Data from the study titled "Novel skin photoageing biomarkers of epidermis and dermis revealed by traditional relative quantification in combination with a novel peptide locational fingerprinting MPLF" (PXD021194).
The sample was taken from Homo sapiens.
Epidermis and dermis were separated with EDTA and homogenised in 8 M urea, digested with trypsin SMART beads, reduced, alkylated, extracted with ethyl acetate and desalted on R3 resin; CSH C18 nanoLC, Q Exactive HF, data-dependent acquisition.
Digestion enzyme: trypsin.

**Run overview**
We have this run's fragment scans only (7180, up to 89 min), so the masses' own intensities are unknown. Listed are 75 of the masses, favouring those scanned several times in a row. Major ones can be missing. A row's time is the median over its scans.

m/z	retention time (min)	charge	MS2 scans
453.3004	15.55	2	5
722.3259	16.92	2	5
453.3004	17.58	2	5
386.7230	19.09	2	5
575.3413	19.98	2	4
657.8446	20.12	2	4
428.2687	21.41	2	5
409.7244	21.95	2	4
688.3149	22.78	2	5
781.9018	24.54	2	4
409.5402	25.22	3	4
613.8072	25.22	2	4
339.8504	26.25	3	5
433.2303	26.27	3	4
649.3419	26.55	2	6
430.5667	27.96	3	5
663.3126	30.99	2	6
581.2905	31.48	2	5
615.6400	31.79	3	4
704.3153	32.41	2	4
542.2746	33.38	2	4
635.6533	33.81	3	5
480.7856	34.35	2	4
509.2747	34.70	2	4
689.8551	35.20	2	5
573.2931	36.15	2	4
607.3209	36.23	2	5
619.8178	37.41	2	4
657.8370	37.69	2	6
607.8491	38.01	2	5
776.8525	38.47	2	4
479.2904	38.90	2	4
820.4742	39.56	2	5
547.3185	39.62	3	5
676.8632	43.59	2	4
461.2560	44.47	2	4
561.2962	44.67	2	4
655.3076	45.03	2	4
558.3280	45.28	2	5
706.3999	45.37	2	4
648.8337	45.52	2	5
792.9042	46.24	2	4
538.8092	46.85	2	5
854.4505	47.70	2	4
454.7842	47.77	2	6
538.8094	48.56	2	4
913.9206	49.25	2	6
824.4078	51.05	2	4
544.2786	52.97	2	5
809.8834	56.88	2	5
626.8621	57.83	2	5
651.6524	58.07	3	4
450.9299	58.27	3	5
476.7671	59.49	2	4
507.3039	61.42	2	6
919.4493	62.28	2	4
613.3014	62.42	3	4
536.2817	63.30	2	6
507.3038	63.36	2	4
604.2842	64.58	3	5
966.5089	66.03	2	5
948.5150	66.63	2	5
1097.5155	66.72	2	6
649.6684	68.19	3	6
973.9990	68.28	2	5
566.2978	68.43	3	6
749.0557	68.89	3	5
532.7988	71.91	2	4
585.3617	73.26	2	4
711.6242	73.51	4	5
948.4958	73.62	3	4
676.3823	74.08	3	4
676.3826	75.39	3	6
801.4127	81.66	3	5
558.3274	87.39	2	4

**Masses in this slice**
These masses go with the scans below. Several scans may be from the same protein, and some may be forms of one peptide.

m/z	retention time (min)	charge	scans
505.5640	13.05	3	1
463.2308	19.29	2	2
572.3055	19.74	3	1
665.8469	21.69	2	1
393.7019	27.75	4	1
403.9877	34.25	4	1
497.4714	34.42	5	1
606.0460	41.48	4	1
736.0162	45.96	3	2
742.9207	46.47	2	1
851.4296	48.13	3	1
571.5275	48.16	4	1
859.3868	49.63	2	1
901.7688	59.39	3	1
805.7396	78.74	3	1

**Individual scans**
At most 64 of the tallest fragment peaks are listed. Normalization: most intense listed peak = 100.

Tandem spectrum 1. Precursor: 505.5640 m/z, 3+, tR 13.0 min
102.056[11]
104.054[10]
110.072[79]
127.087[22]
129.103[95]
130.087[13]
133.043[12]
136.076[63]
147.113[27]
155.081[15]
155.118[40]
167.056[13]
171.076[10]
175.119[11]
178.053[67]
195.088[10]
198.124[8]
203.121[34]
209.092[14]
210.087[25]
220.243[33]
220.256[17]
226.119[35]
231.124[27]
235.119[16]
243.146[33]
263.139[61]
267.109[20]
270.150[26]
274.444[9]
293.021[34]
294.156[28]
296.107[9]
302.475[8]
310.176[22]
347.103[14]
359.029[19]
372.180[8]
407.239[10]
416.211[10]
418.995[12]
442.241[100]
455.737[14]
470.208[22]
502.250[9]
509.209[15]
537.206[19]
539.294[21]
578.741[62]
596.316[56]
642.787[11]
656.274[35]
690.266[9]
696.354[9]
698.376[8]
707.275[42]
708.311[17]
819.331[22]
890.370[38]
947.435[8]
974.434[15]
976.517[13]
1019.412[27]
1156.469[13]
Assigned peaks: 147.113: y1 | 310.176: y2 | 470.208: y3 | 656.274: y5 | 819.331: y6 | 890.370: y7 | 1019.412: y8 | 1156.469: y9 | 578.741: y9 2+ | 642.787: y10 2+ | 708.311: y11 2+ | 696.354: b6 | 129.103: y1-H2O | 130.087: y1-NH3 | 203.121: a2 | 347.103: int(GEC(+57.02)) | 102.056: imm. E | 104.054: imm. M | 110.072: imm. H | 133.043: imm. C(cam) | 136.076: imm. Y
Best hit: VMKHEAYGEC(+57.02)YK
Match probability: 99%
From: Collagen alpha-2(VI) chain (COL6A2, P12110)

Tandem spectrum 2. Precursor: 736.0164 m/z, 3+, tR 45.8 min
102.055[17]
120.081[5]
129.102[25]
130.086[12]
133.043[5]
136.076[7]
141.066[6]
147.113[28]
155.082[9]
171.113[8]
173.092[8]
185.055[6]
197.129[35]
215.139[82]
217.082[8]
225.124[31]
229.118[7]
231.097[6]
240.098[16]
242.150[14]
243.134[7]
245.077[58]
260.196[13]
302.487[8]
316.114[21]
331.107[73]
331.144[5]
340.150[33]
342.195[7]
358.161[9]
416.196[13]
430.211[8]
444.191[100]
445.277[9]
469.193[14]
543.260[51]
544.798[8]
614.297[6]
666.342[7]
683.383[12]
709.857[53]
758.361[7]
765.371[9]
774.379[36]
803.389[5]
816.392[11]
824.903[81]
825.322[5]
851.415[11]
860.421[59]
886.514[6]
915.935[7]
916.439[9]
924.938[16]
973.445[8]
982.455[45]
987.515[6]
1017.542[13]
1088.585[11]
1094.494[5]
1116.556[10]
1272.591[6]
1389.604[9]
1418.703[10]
Assigned peaks: 147.113: y1 | 260.196: y2 | 445.277: y4 | 886.514: y8 | 1017.542: y9 | 1088.585: y10 | 544.798: y10 2+ | 666.342: y12 2+ | 1418.703: y13 | 709.857: y13 2+ | 774.379: y14 2+ | 824.903: y15 2+ | 860.421: y16 2+ | 924.938: y17 2+ | 982.455: y18 2+ | 243.134: b2 | 358.161: b3 | 129.102: y1-H2O | 130.086: y1-NH3 | 765.371: y14-H2O 2+ | 816.392: y15-NH3 2+ | 851.415: y16-H2O 2+ | 915.935: y17-H2O 2+ | 973.445: y18-H2O 2+ | 225.124: b2-H2O | 340.150: b3-H2O | 469.193: b4-H2O | 102.055: a1 | 215.139: a2 | 155.082: int(AT-H2O) | 173.092: int(AT) | 217.082: int(ES) | 229.118: int(LD) | 231.097: int(TE) | 245.077: int(DE) | 316.114: int(DEA) | 916.439: y17-H2O 2+ M+1
Best hit: ELDEATESNEAMGREVNALK
Match probability: 99%
From: Myosin-11 (MYH11, P35749)

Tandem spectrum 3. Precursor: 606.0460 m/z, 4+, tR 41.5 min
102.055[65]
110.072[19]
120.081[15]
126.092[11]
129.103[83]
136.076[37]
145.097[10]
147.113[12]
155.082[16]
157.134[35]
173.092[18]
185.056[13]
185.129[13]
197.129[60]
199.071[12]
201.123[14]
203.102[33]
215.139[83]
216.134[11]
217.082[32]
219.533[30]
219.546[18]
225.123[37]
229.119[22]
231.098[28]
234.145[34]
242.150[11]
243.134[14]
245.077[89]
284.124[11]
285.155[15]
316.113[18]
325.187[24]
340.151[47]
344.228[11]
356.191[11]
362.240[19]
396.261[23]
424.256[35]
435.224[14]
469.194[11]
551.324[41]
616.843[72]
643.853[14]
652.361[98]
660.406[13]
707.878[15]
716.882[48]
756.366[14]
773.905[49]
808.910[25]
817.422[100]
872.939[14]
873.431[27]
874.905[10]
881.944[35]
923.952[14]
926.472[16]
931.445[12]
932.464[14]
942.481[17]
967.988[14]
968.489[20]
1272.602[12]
Relative to scan 2, this peptide measures about 215.13 Da heavier. Shared peaks include that scan's b2 and y1. Shifted by that mass, divided by the ion's charge: that scan's y4 to 660.406 (y6 here), y10 2+ to 652.361 (y12 2+ here), y12 2+ to 773.905 (y14 2+ here), y13 2+ to 817.422 (y15 2+ here), y14 2+ to 881.944 (y16 2+ here).
Assigned peaks: 147.113: y1 | 234.145: y2 | 362.240: y3 | 660.406: y6 | 551.324: y10 2+ | 616.843: y11 2+ | 652.361: y12 2+ | 716.882: y13 2+ | 773.905: y14 2+ | 817.422: y15 2+ | 881.944: y16 2+ | 932.464: y17 2+ | 967.988: y18 2+ | 243.134: b2 | 129.103: y1-H2O | 216.134: y2-H2O | 344.228: y3-H2O | 643.853: y12-NH3 2+ | 707.878: y13-H2O 2+ | 808.910: y15-NH3 2+ | 872.939: y16-H2O 2+ | 873.431: y16-NH3 2+ | 923.952: y17-NH3 2+ | 225.123: b2-H2O | 340.151: b3-H2O | 469.194: b4-H2O | 102.055: a1 | 215.139: a2 | 145.097: int(AT-CO) | 155.082: int(AT-H2O) | 157.134: int(AL-CO) | 173.092: int(AT) | 185.129: int(AL) | 199.071: int(ES-H2O) | 201.123: int(LD-CO) | 203.102: int(TE-CO) | 217.082: int(ES) | 229.119: int(LD) | 231.098: int(TE) | 245.077: int(DE) | 285.155: int(VNA) | 316.113: int(DEA) | 968.489: y18 2+ M+1
Best hit: ELDEATESNEAMGREVNALKSK
Match probability: 99%
From: Myosin-11 (MYH11, P35749)

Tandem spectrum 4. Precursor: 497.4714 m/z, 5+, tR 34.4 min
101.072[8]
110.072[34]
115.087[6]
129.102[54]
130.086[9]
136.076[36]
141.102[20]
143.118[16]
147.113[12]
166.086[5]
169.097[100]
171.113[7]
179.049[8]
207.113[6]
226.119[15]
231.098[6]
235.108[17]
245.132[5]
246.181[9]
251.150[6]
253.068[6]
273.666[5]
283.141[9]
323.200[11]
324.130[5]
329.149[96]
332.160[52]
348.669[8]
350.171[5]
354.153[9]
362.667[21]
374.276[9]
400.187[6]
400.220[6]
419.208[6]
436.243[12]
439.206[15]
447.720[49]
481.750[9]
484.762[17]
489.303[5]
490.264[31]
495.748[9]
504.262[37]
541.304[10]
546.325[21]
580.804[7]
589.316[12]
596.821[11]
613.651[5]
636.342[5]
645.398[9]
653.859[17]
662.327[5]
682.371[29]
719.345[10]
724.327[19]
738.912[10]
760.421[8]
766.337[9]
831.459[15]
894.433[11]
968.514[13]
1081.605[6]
Assigned peaks: 147.113: y1 | 246.181: y2 | 374.276: y3 | 489.303: y4 | 546.325: y5 | 273.666: y5 2+ | 645.398: y6 | 323.200: y6 2+ | 760.421: y7 | 831.459: y8 | 968.514: y9 | 484.762: y9 2+ | 1081.605: y10 | 541.304: y10 2+ | 653.859: y12 2+ | 436.243: y12 3+ | 682.371: y13 2+ | 738.912: y14 2+ | 724.327: b6 | 362.667: b6 2+ | 419.208: b7 2+ | 894.433: b8 | 447.720: b8 2+ | 504.262: b9 2+ | 589.316: b11 2+ | 613.651: b17 3+ | 129.102: y1-H2O | 130.086: y1-NH3 | 596.821: y11-NH3 2+ | 354.153: b6-NH3 2+ | 439.206: b8-NH3 2+ | 495.748: b9-NH3 2+ | 580.804: b11-NH3 2+ | 143.118: int(LG-CO) | 171.113: int(LG) | 226.119: int(PQ) | 251.150: int(HL) | 283.141: int(GPQ) | 324.130: int(HAD) | 400.220: int(VGDK) | 662.327: int(PQLHAD) | 101.072: imm. Q | 110.072: imm. H
Best hit: KAEEEHLGILGPQLHADVGDKVK
Match probability: 99%
From: Ceruloplasmin (CP, P00450)

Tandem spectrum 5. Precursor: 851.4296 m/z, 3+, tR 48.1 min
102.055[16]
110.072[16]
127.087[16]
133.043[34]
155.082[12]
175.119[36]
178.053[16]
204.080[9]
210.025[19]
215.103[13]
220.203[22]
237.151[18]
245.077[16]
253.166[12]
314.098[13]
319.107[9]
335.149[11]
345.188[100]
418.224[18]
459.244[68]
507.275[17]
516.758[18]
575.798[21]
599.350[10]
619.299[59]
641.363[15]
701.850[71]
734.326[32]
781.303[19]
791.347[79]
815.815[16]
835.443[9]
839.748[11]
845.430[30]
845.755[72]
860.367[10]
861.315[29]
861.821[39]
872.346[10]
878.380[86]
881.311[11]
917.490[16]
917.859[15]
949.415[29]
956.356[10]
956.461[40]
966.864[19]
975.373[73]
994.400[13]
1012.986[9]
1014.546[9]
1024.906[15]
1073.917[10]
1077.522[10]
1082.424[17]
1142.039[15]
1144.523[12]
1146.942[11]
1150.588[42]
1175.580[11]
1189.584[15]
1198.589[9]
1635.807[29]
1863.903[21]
Assigned peaks: 175.119: y1 | 237.151: y4 2+ | 345.188: y6 2+ | 459.244: y8 2+ | 516.758: y9 2+ | 701.850: y12 2+ | 956.461: y17 2+ | 1077.522: y19 2+ | 1142.039: y20 2+ | 641.363: b5 | 835.443: b7 | 418.224: b7 2+ | 1150.588: b10 | 575.798: b10 2+ | 1635.807: b14 | 1863.903: b16 | 1189.584: b21 2+ | 1144.523: y10-NH3 | 253.166: b2-NH3 | 127.087: b2-NH3 2+ | 845.430: p-H2O 3+ | 845.755: p-NH3 3+ | 245.077: int(ED) | 102.055: imm. E | 110.072: imm. H
Best hit: IRELEGHISDLQEDLDSERAAR
Match probability: 90%
From: Myosin-11 (MYH11, P35749)

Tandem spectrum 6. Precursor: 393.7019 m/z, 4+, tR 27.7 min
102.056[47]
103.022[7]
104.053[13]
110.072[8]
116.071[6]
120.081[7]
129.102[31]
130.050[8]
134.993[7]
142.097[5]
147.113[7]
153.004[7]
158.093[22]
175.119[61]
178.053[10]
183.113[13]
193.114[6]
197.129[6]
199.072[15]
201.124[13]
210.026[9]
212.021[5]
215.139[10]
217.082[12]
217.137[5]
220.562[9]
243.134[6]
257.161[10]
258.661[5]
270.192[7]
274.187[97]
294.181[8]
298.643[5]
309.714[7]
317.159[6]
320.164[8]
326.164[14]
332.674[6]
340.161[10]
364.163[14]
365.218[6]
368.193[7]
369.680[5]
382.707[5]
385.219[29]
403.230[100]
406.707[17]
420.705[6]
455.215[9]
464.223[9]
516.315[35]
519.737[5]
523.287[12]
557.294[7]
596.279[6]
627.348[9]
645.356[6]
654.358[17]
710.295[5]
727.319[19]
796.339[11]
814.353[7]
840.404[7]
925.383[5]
Assigned peaks: 175.119: y1 | 274.187: y2 | 403.230: y3 | 516.315: y4 | 258.661: y4 2+ | 645.356: y5 | 596.279: b5 | 298.643: b5 2+ | 727.319: b6 | 364.163: b6 2+ | 840.404: b7 | 420.705: b7 2+ | 464.223: b8 2+ | 158.093: y1-NH3 | 257.161: y2-NH3 | 385.219: y3-H2O | 193.114: y3-H2O 2+ | 627.348: y5-H2O | 710.295: b6-NH3 | 455.215: b8-H2O 2+ | 519.737: b9-H2O 2+ | 183.113: int(IS-H2O) | 199.072: int(ES-H2O) | 201.124: int(IS) | 215.139: int(EL-CO) | 217.082: int(ES) | 243.134: int(EL) | 102.056: imm. E | 104.053: imm. M | 110.072: imm. H
Best hit: NKHESMISELEVR
Match probability: 99%
From: Myosin-11 (MYH11, P35749)

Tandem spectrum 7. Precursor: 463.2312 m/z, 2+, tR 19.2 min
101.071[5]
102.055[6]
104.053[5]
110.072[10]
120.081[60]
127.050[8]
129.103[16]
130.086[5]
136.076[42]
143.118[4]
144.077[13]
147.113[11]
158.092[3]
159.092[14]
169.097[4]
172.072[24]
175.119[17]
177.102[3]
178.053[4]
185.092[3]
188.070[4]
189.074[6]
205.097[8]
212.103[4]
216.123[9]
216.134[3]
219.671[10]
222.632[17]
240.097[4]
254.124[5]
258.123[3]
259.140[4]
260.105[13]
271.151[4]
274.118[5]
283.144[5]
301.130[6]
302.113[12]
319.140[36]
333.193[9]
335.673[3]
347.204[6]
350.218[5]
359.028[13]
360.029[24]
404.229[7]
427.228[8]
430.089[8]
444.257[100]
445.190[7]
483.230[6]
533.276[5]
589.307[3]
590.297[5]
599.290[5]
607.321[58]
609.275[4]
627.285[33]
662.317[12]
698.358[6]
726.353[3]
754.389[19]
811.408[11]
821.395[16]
Assigned peaks: 175.119: y1 | 347.204: y3 | 444.257: y4 | 222.632: y4 2+ | 607.321: y5 | 754.389: y6 | 811.408: y7 | 172.072: b2 | 319.140: b3 | 158.092: y1-NH3 | 259.140: y2-NH3 | 427.228: y4-NH3 | 589.307: y5-H2O | 590.297: y5-NH3 | 301.130: b3-H2O | 302.113: b3-NH3 | 144.077: a2 | 169.097: int(PA) | 177.102: int(GF-CO) | 205.097: int(GF) | 120.081: imm. F | 136.076: imm. Y
Best hit: NGFYPATR
Match probability: 99%
From: Complement factor H (CFH, P08603)

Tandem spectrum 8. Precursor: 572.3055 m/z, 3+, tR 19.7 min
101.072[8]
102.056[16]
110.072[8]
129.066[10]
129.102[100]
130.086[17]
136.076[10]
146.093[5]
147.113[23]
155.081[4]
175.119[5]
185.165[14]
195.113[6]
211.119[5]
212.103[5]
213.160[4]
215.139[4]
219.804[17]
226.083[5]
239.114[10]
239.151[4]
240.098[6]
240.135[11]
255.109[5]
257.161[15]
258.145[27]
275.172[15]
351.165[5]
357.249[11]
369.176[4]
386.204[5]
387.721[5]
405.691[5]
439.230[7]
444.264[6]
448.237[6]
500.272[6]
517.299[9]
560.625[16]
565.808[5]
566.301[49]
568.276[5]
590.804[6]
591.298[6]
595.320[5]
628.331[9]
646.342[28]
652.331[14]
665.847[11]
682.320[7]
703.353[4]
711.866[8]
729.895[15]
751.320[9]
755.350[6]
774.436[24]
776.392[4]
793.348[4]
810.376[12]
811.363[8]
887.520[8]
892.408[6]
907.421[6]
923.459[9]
Assigned peaks: 147.113: y1 | 275.172: y2 | 517.299: y4 | 646.342: y5 | 774.436: y6 | 387.721: y6 2+ | 887.520: y7 | 444.264: y7 2+ | 565.808: y9 2+ | 665.847: y11 2+ | 729.895: y12 2+ | 129.102: y1-H2O | 130.086: y1-NH3 | 257.161: y2-H2O | 258.145: y2-NH3 | 386.204: y3-H2O | 500.272: y4-NH3 | 628.331: y5-H2O | 239.114: b2-H2O | 240.098: b2-NH3 | 439.230: b4-NH3 | 568.276: b5-NH3 | 682.320: b6-NH3 | 810.376: b7-H2O | 811.363: b7-NH3 | 405.691: b7-H2O 2+ | 923.459: b8-H2O | 590.804: b10-H2O 2+ | 591.298: b10-NH3 2+ | 711.866: b12-H2O 2+ | 776.392: b13-NH3 2+ | 101.072: a1 | 566.301: p-H2O 3+ | 102.056: imm. E
Best hit: QQKAENELKELEQK
Match probability: 99%
From: Myosin-11 (MYH11, P35749)

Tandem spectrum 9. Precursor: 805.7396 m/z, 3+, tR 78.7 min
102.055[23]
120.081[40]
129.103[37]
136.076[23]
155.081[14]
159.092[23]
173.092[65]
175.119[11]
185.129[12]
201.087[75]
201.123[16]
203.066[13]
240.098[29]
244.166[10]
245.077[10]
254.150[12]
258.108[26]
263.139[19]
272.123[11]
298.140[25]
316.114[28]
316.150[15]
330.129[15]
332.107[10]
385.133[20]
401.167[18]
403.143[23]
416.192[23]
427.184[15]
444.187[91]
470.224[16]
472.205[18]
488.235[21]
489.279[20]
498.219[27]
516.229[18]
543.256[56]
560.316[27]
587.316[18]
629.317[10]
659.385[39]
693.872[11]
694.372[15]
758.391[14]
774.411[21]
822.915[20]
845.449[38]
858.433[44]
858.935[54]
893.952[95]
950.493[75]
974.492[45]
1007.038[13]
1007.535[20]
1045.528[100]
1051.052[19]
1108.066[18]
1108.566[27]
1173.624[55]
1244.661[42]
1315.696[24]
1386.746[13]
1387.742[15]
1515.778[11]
Assigned peaks: 175.119: y1 | 489.279: y4 | 560.316: y5 | 659.385: y6 | 774.411: y7 | 845.449: y8 | 974.492: y9 | 1045.528: y10 | 1173.624: y11 | 587.316: y11 2+ | 1244.661: y12 | 1315.696: y13 | 1386.746: y14 | 693.872: y14 2+ | 1515.778: y15 | 758.391: y15 2+ | 822.915: y16 2+ | 858.433: y17 2+ | 893.952: y18 2+ | 950.493: y19 2+ | 1007.038: y20 2+ | 1108.066: y22 2+ | 201.087: b2 | 316.114: b3 | 403.143: b4 | 516.229: b5 | 629.317: b6 | 385.133: b4-H2O | 498.219: b5-H2O | 173.092: a2 | 488.235: a5 | 185.129: int(LA) | 201.123: int(SL) | 203.066: int(DS) | 245.077: int(ED) | 272.123: int(AAE) | 298.140: int(DSL-H2O) | 316.150: int(DSL) | 330.129: int(AEE) | 332.107: int(EDS) | 401.167: int(AAEE) | 102.055: imm. E | 694.372: y14 2+ M+1 | 858.935: y17 2+ M+1 | 1007.535: y20 2+ M+1 | 1108.566: y22 2+ M+1 | 1387.742: y14 M+1
Best hit: AEDSLLAAEEAAAKAEADVASLNR
Match probability: 99%
From: a variant or close relative of Tropomyosin alpha-1 chain (TPM1, P09493)

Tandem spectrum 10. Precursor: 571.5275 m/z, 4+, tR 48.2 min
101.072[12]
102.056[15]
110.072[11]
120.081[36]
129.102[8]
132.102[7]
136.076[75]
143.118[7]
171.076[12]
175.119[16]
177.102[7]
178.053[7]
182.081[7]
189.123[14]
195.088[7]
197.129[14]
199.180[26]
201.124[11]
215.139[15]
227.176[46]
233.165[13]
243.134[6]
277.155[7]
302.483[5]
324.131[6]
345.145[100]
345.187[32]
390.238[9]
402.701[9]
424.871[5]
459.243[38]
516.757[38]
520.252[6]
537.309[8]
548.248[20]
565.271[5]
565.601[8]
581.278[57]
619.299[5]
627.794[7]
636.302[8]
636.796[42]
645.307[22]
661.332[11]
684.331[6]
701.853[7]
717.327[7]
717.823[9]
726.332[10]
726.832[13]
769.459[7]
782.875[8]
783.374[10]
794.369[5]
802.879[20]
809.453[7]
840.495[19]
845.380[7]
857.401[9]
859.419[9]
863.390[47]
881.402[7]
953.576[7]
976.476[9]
Relative to scan 5, the neutral mass is about 269.19 Da lighter. Shared peaks include scan 5's y1, y6 2+, y8 2+, y9 2+ and y12 2+. Shifted by that mass: that scan's b10 to 881.402 (b8 here).
Assigned peaks: 175.119: y1 | 345.187: y6 2+ | 402.701: y7 2+ | 459.243: y8 2+ | 516.757: y9 2+ | 581.278: y10 2+ | 645.307: y11 2+ | 701.853: y12 2+ | 802.879: y14 2+ | 859.419: y15 2+ | 243.134: b2 | 881.402: b8 | 636.302: y11-H2O 2+ | 636.796: y11-NH3 2+ | 794.369: y14-NH3 2+ | 548.248: b5-H2O | 661.332: b6-H2O | 863.390: b8-H2O | 976.476: b9-H2O | 102.056: a1 | 215.139: a2 | 195.088: int(GH) | 201.124: int(IS) | 324.131: int(EGH) | 101.072: imm. Q | 110.072: imm. H
Best hit: ELEGHISDLQEDLDSERAAR
Match probability: 99%
From: Myosin-11 (MYH11, P35749)

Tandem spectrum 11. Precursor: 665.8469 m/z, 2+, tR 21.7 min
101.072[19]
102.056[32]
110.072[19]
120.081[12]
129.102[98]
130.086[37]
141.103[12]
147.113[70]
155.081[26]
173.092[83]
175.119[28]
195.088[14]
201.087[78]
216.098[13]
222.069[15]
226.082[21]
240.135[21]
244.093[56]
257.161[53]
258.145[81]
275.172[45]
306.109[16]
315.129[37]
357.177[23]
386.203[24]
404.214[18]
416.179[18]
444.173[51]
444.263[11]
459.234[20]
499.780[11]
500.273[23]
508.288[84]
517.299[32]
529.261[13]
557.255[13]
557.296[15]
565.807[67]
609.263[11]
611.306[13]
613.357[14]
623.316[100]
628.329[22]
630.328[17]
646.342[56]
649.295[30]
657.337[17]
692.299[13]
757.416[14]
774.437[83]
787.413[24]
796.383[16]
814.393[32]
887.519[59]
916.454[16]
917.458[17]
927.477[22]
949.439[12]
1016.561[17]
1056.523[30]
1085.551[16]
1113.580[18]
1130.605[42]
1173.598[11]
Against scan 8, this peptide measures about 384.22 Da lighter. Shared peaks include scan 8's y1, y2, y4, y5, y6, y7, y7 2+ and y9 2+.
Assigned peaks: 147.113: y1 | 275.172: y2 | 404.214: y3 | 517.299: y4 | 646.342: y5 | 774.437: y6 | 887.519: y7 | 444.263: y7 2+ | 1016.561: y8 | 1130.605: y9 | 565.807: y9 2+ | 630.328: y10 2+ | 201.087: b2 | 315.129: b3 | 444.173: b4 | 557.255: b5 | 814.393: b7 | 927.477: b8 | 1056.523: b9 | 129.102: y1-H2O | 130.086: y1-NH3 | 257.161: y2-H2O | 258.145: y2-NH3 | 386.203: y3-H2O | 500.273: y4-NH3 | 628.329: y5-H2O | 757.416: y6-NH3 | 499.780: y8-H2O 2+ | 1113.580: y9-NH3 | 557.296: y9-NH3 2+ | 796.383: b7-H2O | 173.092: a2 | 416.179: a4 | 529.261: a5 | 657.337: p-NH3 2+ | 216.098: int(EN-CO) | 226.082: int(EN-H2O) | 244.093: int(EN) | 357.177: int(NEL) | 101.072: imm. Q | 102.056: imm. E
Best hit: AENELKELEQK
Match probability: 99%
From: Myosin-11 (MYH11, P35749)

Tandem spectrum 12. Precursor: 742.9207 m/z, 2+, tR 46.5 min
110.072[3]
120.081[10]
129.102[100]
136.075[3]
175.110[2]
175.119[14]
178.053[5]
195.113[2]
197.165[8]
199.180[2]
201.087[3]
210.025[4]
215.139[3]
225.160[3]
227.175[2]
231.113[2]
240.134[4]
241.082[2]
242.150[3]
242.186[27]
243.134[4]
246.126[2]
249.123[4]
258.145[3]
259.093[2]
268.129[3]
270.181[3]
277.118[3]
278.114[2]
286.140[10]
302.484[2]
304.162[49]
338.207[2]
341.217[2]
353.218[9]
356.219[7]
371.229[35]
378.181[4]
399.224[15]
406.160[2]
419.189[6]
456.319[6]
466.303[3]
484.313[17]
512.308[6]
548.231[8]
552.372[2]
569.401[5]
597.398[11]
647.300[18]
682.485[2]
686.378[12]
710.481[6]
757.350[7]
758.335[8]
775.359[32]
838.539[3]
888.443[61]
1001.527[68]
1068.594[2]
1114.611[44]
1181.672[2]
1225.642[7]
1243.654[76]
Assigned peaks: 175.119: y1 | 304.162: y2 | 419.189: y3 | 548.231: y4 | 647.300: y5 | 775.359: y6 | 888.443: y7 | 1001.527: y8 | 1114.611: y9 | 1243.654: y10 | 686.378: y11 2+ | 242.186: b2 | 371.229: b3 | 484.313: b4 | 597.398: b5 | 710.481: b6 | 838.539: b7 | 1181.672: b10 | 757.350: y6-H2O | 758.335: y6-NH3 | 1225.642: y10-H2O | 225.160: b2-NH3 | 353.218: b3-H2O | 466.303: b4-H2O | 456.319: a4 | 569.401: a5 | 682.485: a6 | 199.180: int(IL-CO) | 215.139: int(EI-CO) | 227.175: int(IL) | 240.134: int(KE-H2O) | 242.150: int(LQ) | 243.134: int(EI) | 258.145: int(KE) | 338.207: int(EIL-H2O) | 341.217: int(LQV) | 356.219: int(EIL)
Best hit: LKEILLQVEDER
Match probability: 99%
From: Myosin-11 (MYH11, P35749)

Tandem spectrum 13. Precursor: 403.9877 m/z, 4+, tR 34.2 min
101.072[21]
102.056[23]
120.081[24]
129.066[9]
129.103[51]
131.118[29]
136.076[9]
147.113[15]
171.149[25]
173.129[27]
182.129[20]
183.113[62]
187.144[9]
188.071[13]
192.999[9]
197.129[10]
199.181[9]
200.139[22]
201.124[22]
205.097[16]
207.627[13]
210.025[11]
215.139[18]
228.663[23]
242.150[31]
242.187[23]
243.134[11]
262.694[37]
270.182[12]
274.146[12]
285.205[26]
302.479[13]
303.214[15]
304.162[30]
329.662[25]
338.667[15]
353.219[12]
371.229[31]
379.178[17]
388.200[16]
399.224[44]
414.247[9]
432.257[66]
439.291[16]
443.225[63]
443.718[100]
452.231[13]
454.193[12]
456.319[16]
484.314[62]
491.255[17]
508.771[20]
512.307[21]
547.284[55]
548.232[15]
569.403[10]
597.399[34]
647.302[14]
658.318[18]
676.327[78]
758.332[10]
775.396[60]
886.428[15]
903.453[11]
Compared with scan 12, this peptide measures about 128.09 Da heavier. Recurring here: scan 12's b2, b3, b4 and b5. Moved by the same mass: scan 12's y1 to 303.214 (y2 here), y2 to 432.257 (y3 here), y3 to 547.284 (y4 here), y4 to 676.327 (y5 here), y5 to 775.396 (y6 here).
Assigned peaks: 147.113: y1 | 303.214: y2 | 432.257: y3 | 547.284: y4 | 274.146: y4 2+ | 676.327: y5 | 338.667: y5 2+ | 775.396: y6 | 388.200: y6 2+ | 903.453: y7 | 452.231: y7 2+ | 508.771: y8 2+ | 242.187: b2 | 371.229: b3 | 484.314: b4 | 597.399: b5 | 129.103: y1-H2O | 285.205: y2-H2O | 414.247: y3-H2O | 207.627: y3-H2O 2+ | 658.318: y5-H2O | 329.662: y5-H2O 2+ | 886.428: y7-NH3 | 443.225: y7-H2O 2+ | 443.718: y7-NH3 2+ | 353.219: b3-H2O | 456.319: a4 | 569.403: a5 | 215.139: int(EI-CO) | 242.150: int(LQ) | 243.134: int(EI) | 101.072: imm. Q | 102.056: imm. E
Best hit: LKEILLQVEDERK
Match probability: 99%
From: Myosin-11 (MYH11, P35749)

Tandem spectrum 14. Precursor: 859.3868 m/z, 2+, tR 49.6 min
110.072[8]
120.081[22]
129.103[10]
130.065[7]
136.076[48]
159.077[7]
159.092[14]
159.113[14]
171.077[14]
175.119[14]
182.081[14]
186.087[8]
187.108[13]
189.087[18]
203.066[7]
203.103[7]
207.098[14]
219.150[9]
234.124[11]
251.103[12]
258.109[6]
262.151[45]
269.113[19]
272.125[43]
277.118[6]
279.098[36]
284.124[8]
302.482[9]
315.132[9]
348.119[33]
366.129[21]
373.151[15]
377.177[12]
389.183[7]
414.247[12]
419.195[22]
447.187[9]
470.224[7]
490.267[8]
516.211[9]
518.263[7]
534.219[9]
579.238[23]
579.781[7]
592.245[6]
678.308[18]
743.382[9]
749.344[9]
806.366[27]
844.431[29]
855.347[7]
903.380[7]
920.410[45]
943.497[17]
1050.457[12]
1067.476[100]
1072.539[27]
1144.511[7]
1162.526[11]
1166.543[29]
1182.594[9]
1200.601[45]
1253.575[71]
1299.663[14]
Assigned peaks: 175.119: y1 | 262.151: y2 | 377.177: y3 | 579.238: y5 | 678.308: y6 | 749.344: y7 | 806.366: y8 | 920.410: y9 | 1067.476: y10 | 1166.543: y11 | 1253.575: y12 | 279.098: b2 | 366.129: b3 | 903.380: y9-NH3 | 1050.457: y10-NH3 | 348.119: b3-H2O | 447.187: b4-H2O | 534.219: b5-H2O | 251.103: a2 | 159.113: int(SV-CO) | 187.108: int(SV) | 203.066: int(DS) | 120.081: imm. F | 136.076: imm. Y
Best hit: YDSVSVFNGAVSDDSR
Match probability: 99%
From: Procollagen C-endopeptidase enhancer 1 (PCOLCE, Q15113)

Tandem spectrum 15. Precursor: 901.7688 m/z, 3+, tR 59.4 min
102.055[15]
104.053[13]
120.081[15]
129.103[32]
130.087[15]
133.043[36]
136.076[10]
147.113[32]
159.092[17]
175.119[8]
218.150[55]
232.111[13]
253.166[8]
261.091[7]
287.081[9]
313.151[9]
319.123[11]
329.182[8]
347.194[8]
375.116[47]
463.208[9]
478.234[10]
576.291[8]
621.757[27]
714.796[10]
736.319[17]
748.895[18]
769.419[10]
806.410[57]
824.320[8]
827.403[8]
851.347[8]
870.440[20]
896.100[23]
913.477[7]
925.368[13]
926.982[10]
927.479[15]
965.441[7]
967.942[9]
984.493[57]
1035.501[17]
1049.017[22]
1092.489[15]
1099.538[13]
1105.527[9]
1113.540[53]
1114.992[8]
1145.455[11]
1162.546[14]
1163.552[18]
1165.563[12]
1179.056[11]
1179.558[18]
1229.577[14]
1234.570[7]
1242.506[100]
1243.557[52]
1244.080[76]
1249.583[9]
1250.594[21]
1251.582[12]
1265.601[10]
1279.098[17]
Assigned peaks: 147.113: y1 | 218.150: y2 | 347.194: y3 | 478.234: y4 | 736.319: y6 | 851.347: y7 | 1092.489: y9 | 967.942: y16 2+ | 769.419: b6 | 748.895: b12 2+ | 806.410: b13 2+ | 870.440: b14 2+ | 926.982: b15 2+ | 984.493: b16 2+ | 1049.017: b17 2+ | 1113.540: b18 2+ | 1179.056: b19 2+ | 1279.098: b21 2+ | 129.103: y1-H2O | 130.087: y1-NH3 | 329.182: y3-H2O | 253.166: b2-NH3 | 576.291: b9-NH3 2+ | 1234.570: b20-H2O 2+ | 896.100: p-NH3 3+ | 261.091: int(EM) | 102.055: imm. E | 104.053: imm. M | 927.479: b15 2+ M+1 | 1179.558: b19 2+ M+1
Best hit: LRQLEEERNSLQDQLDEEMEAK
Match probability: 99%
From: Myosin-11 (MYH11, P35749)

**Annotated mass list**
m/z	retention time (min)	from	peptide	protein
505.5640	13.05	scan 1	VMKHEAYGEC(+57.02)YK	COL6A2
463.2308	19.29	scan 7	NGFYPATR	CFH
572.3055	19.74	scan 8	QQKAENELKELEQK	MYH11
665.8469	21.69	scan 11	AENELKELEQK	MYH11
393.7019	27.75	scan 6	NKHESMISELEVR	MYH11
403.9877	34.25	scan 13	LKEILLQVEDERK	MYH11
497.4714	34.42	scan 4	KAEEEHLGILGPQLHADVGDKVK	CP
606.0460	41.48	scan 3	ELDEATESNEAMGREVNALKSK	MYH11
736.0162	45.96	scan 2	ELDEATESNEAMGREVNALK	MYH11
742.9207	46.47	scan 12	LKEILLQVEDER	MYH11
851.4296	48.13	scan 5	IRELEGHISDLQEDLDSERAAR	MYH11
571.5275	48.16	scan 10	ELEGHISDLQEDLDSERAAR	MYH11
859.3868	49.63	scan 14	YDSVSVFNGAVSDDSR	PCOLCE
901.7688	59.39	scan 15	LRQLEEERNSLQDQLDEEMEAK	MYH11
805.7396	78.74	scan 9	AEDSLLAAEEAAAKAEADVASLNR	a variant or close relative of TPM1

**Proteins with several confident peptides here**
- Scans 2, 3, 5, 6, 8, 10, 11, 12, 13 and 15: 10 peptides of Myosin-11 (MYH11, P35749). These scans cover residues 868-881, 1030-1042, 1113-1134, 1338-1359, 1851-1863 and 1906-1927 of its 1972 residues.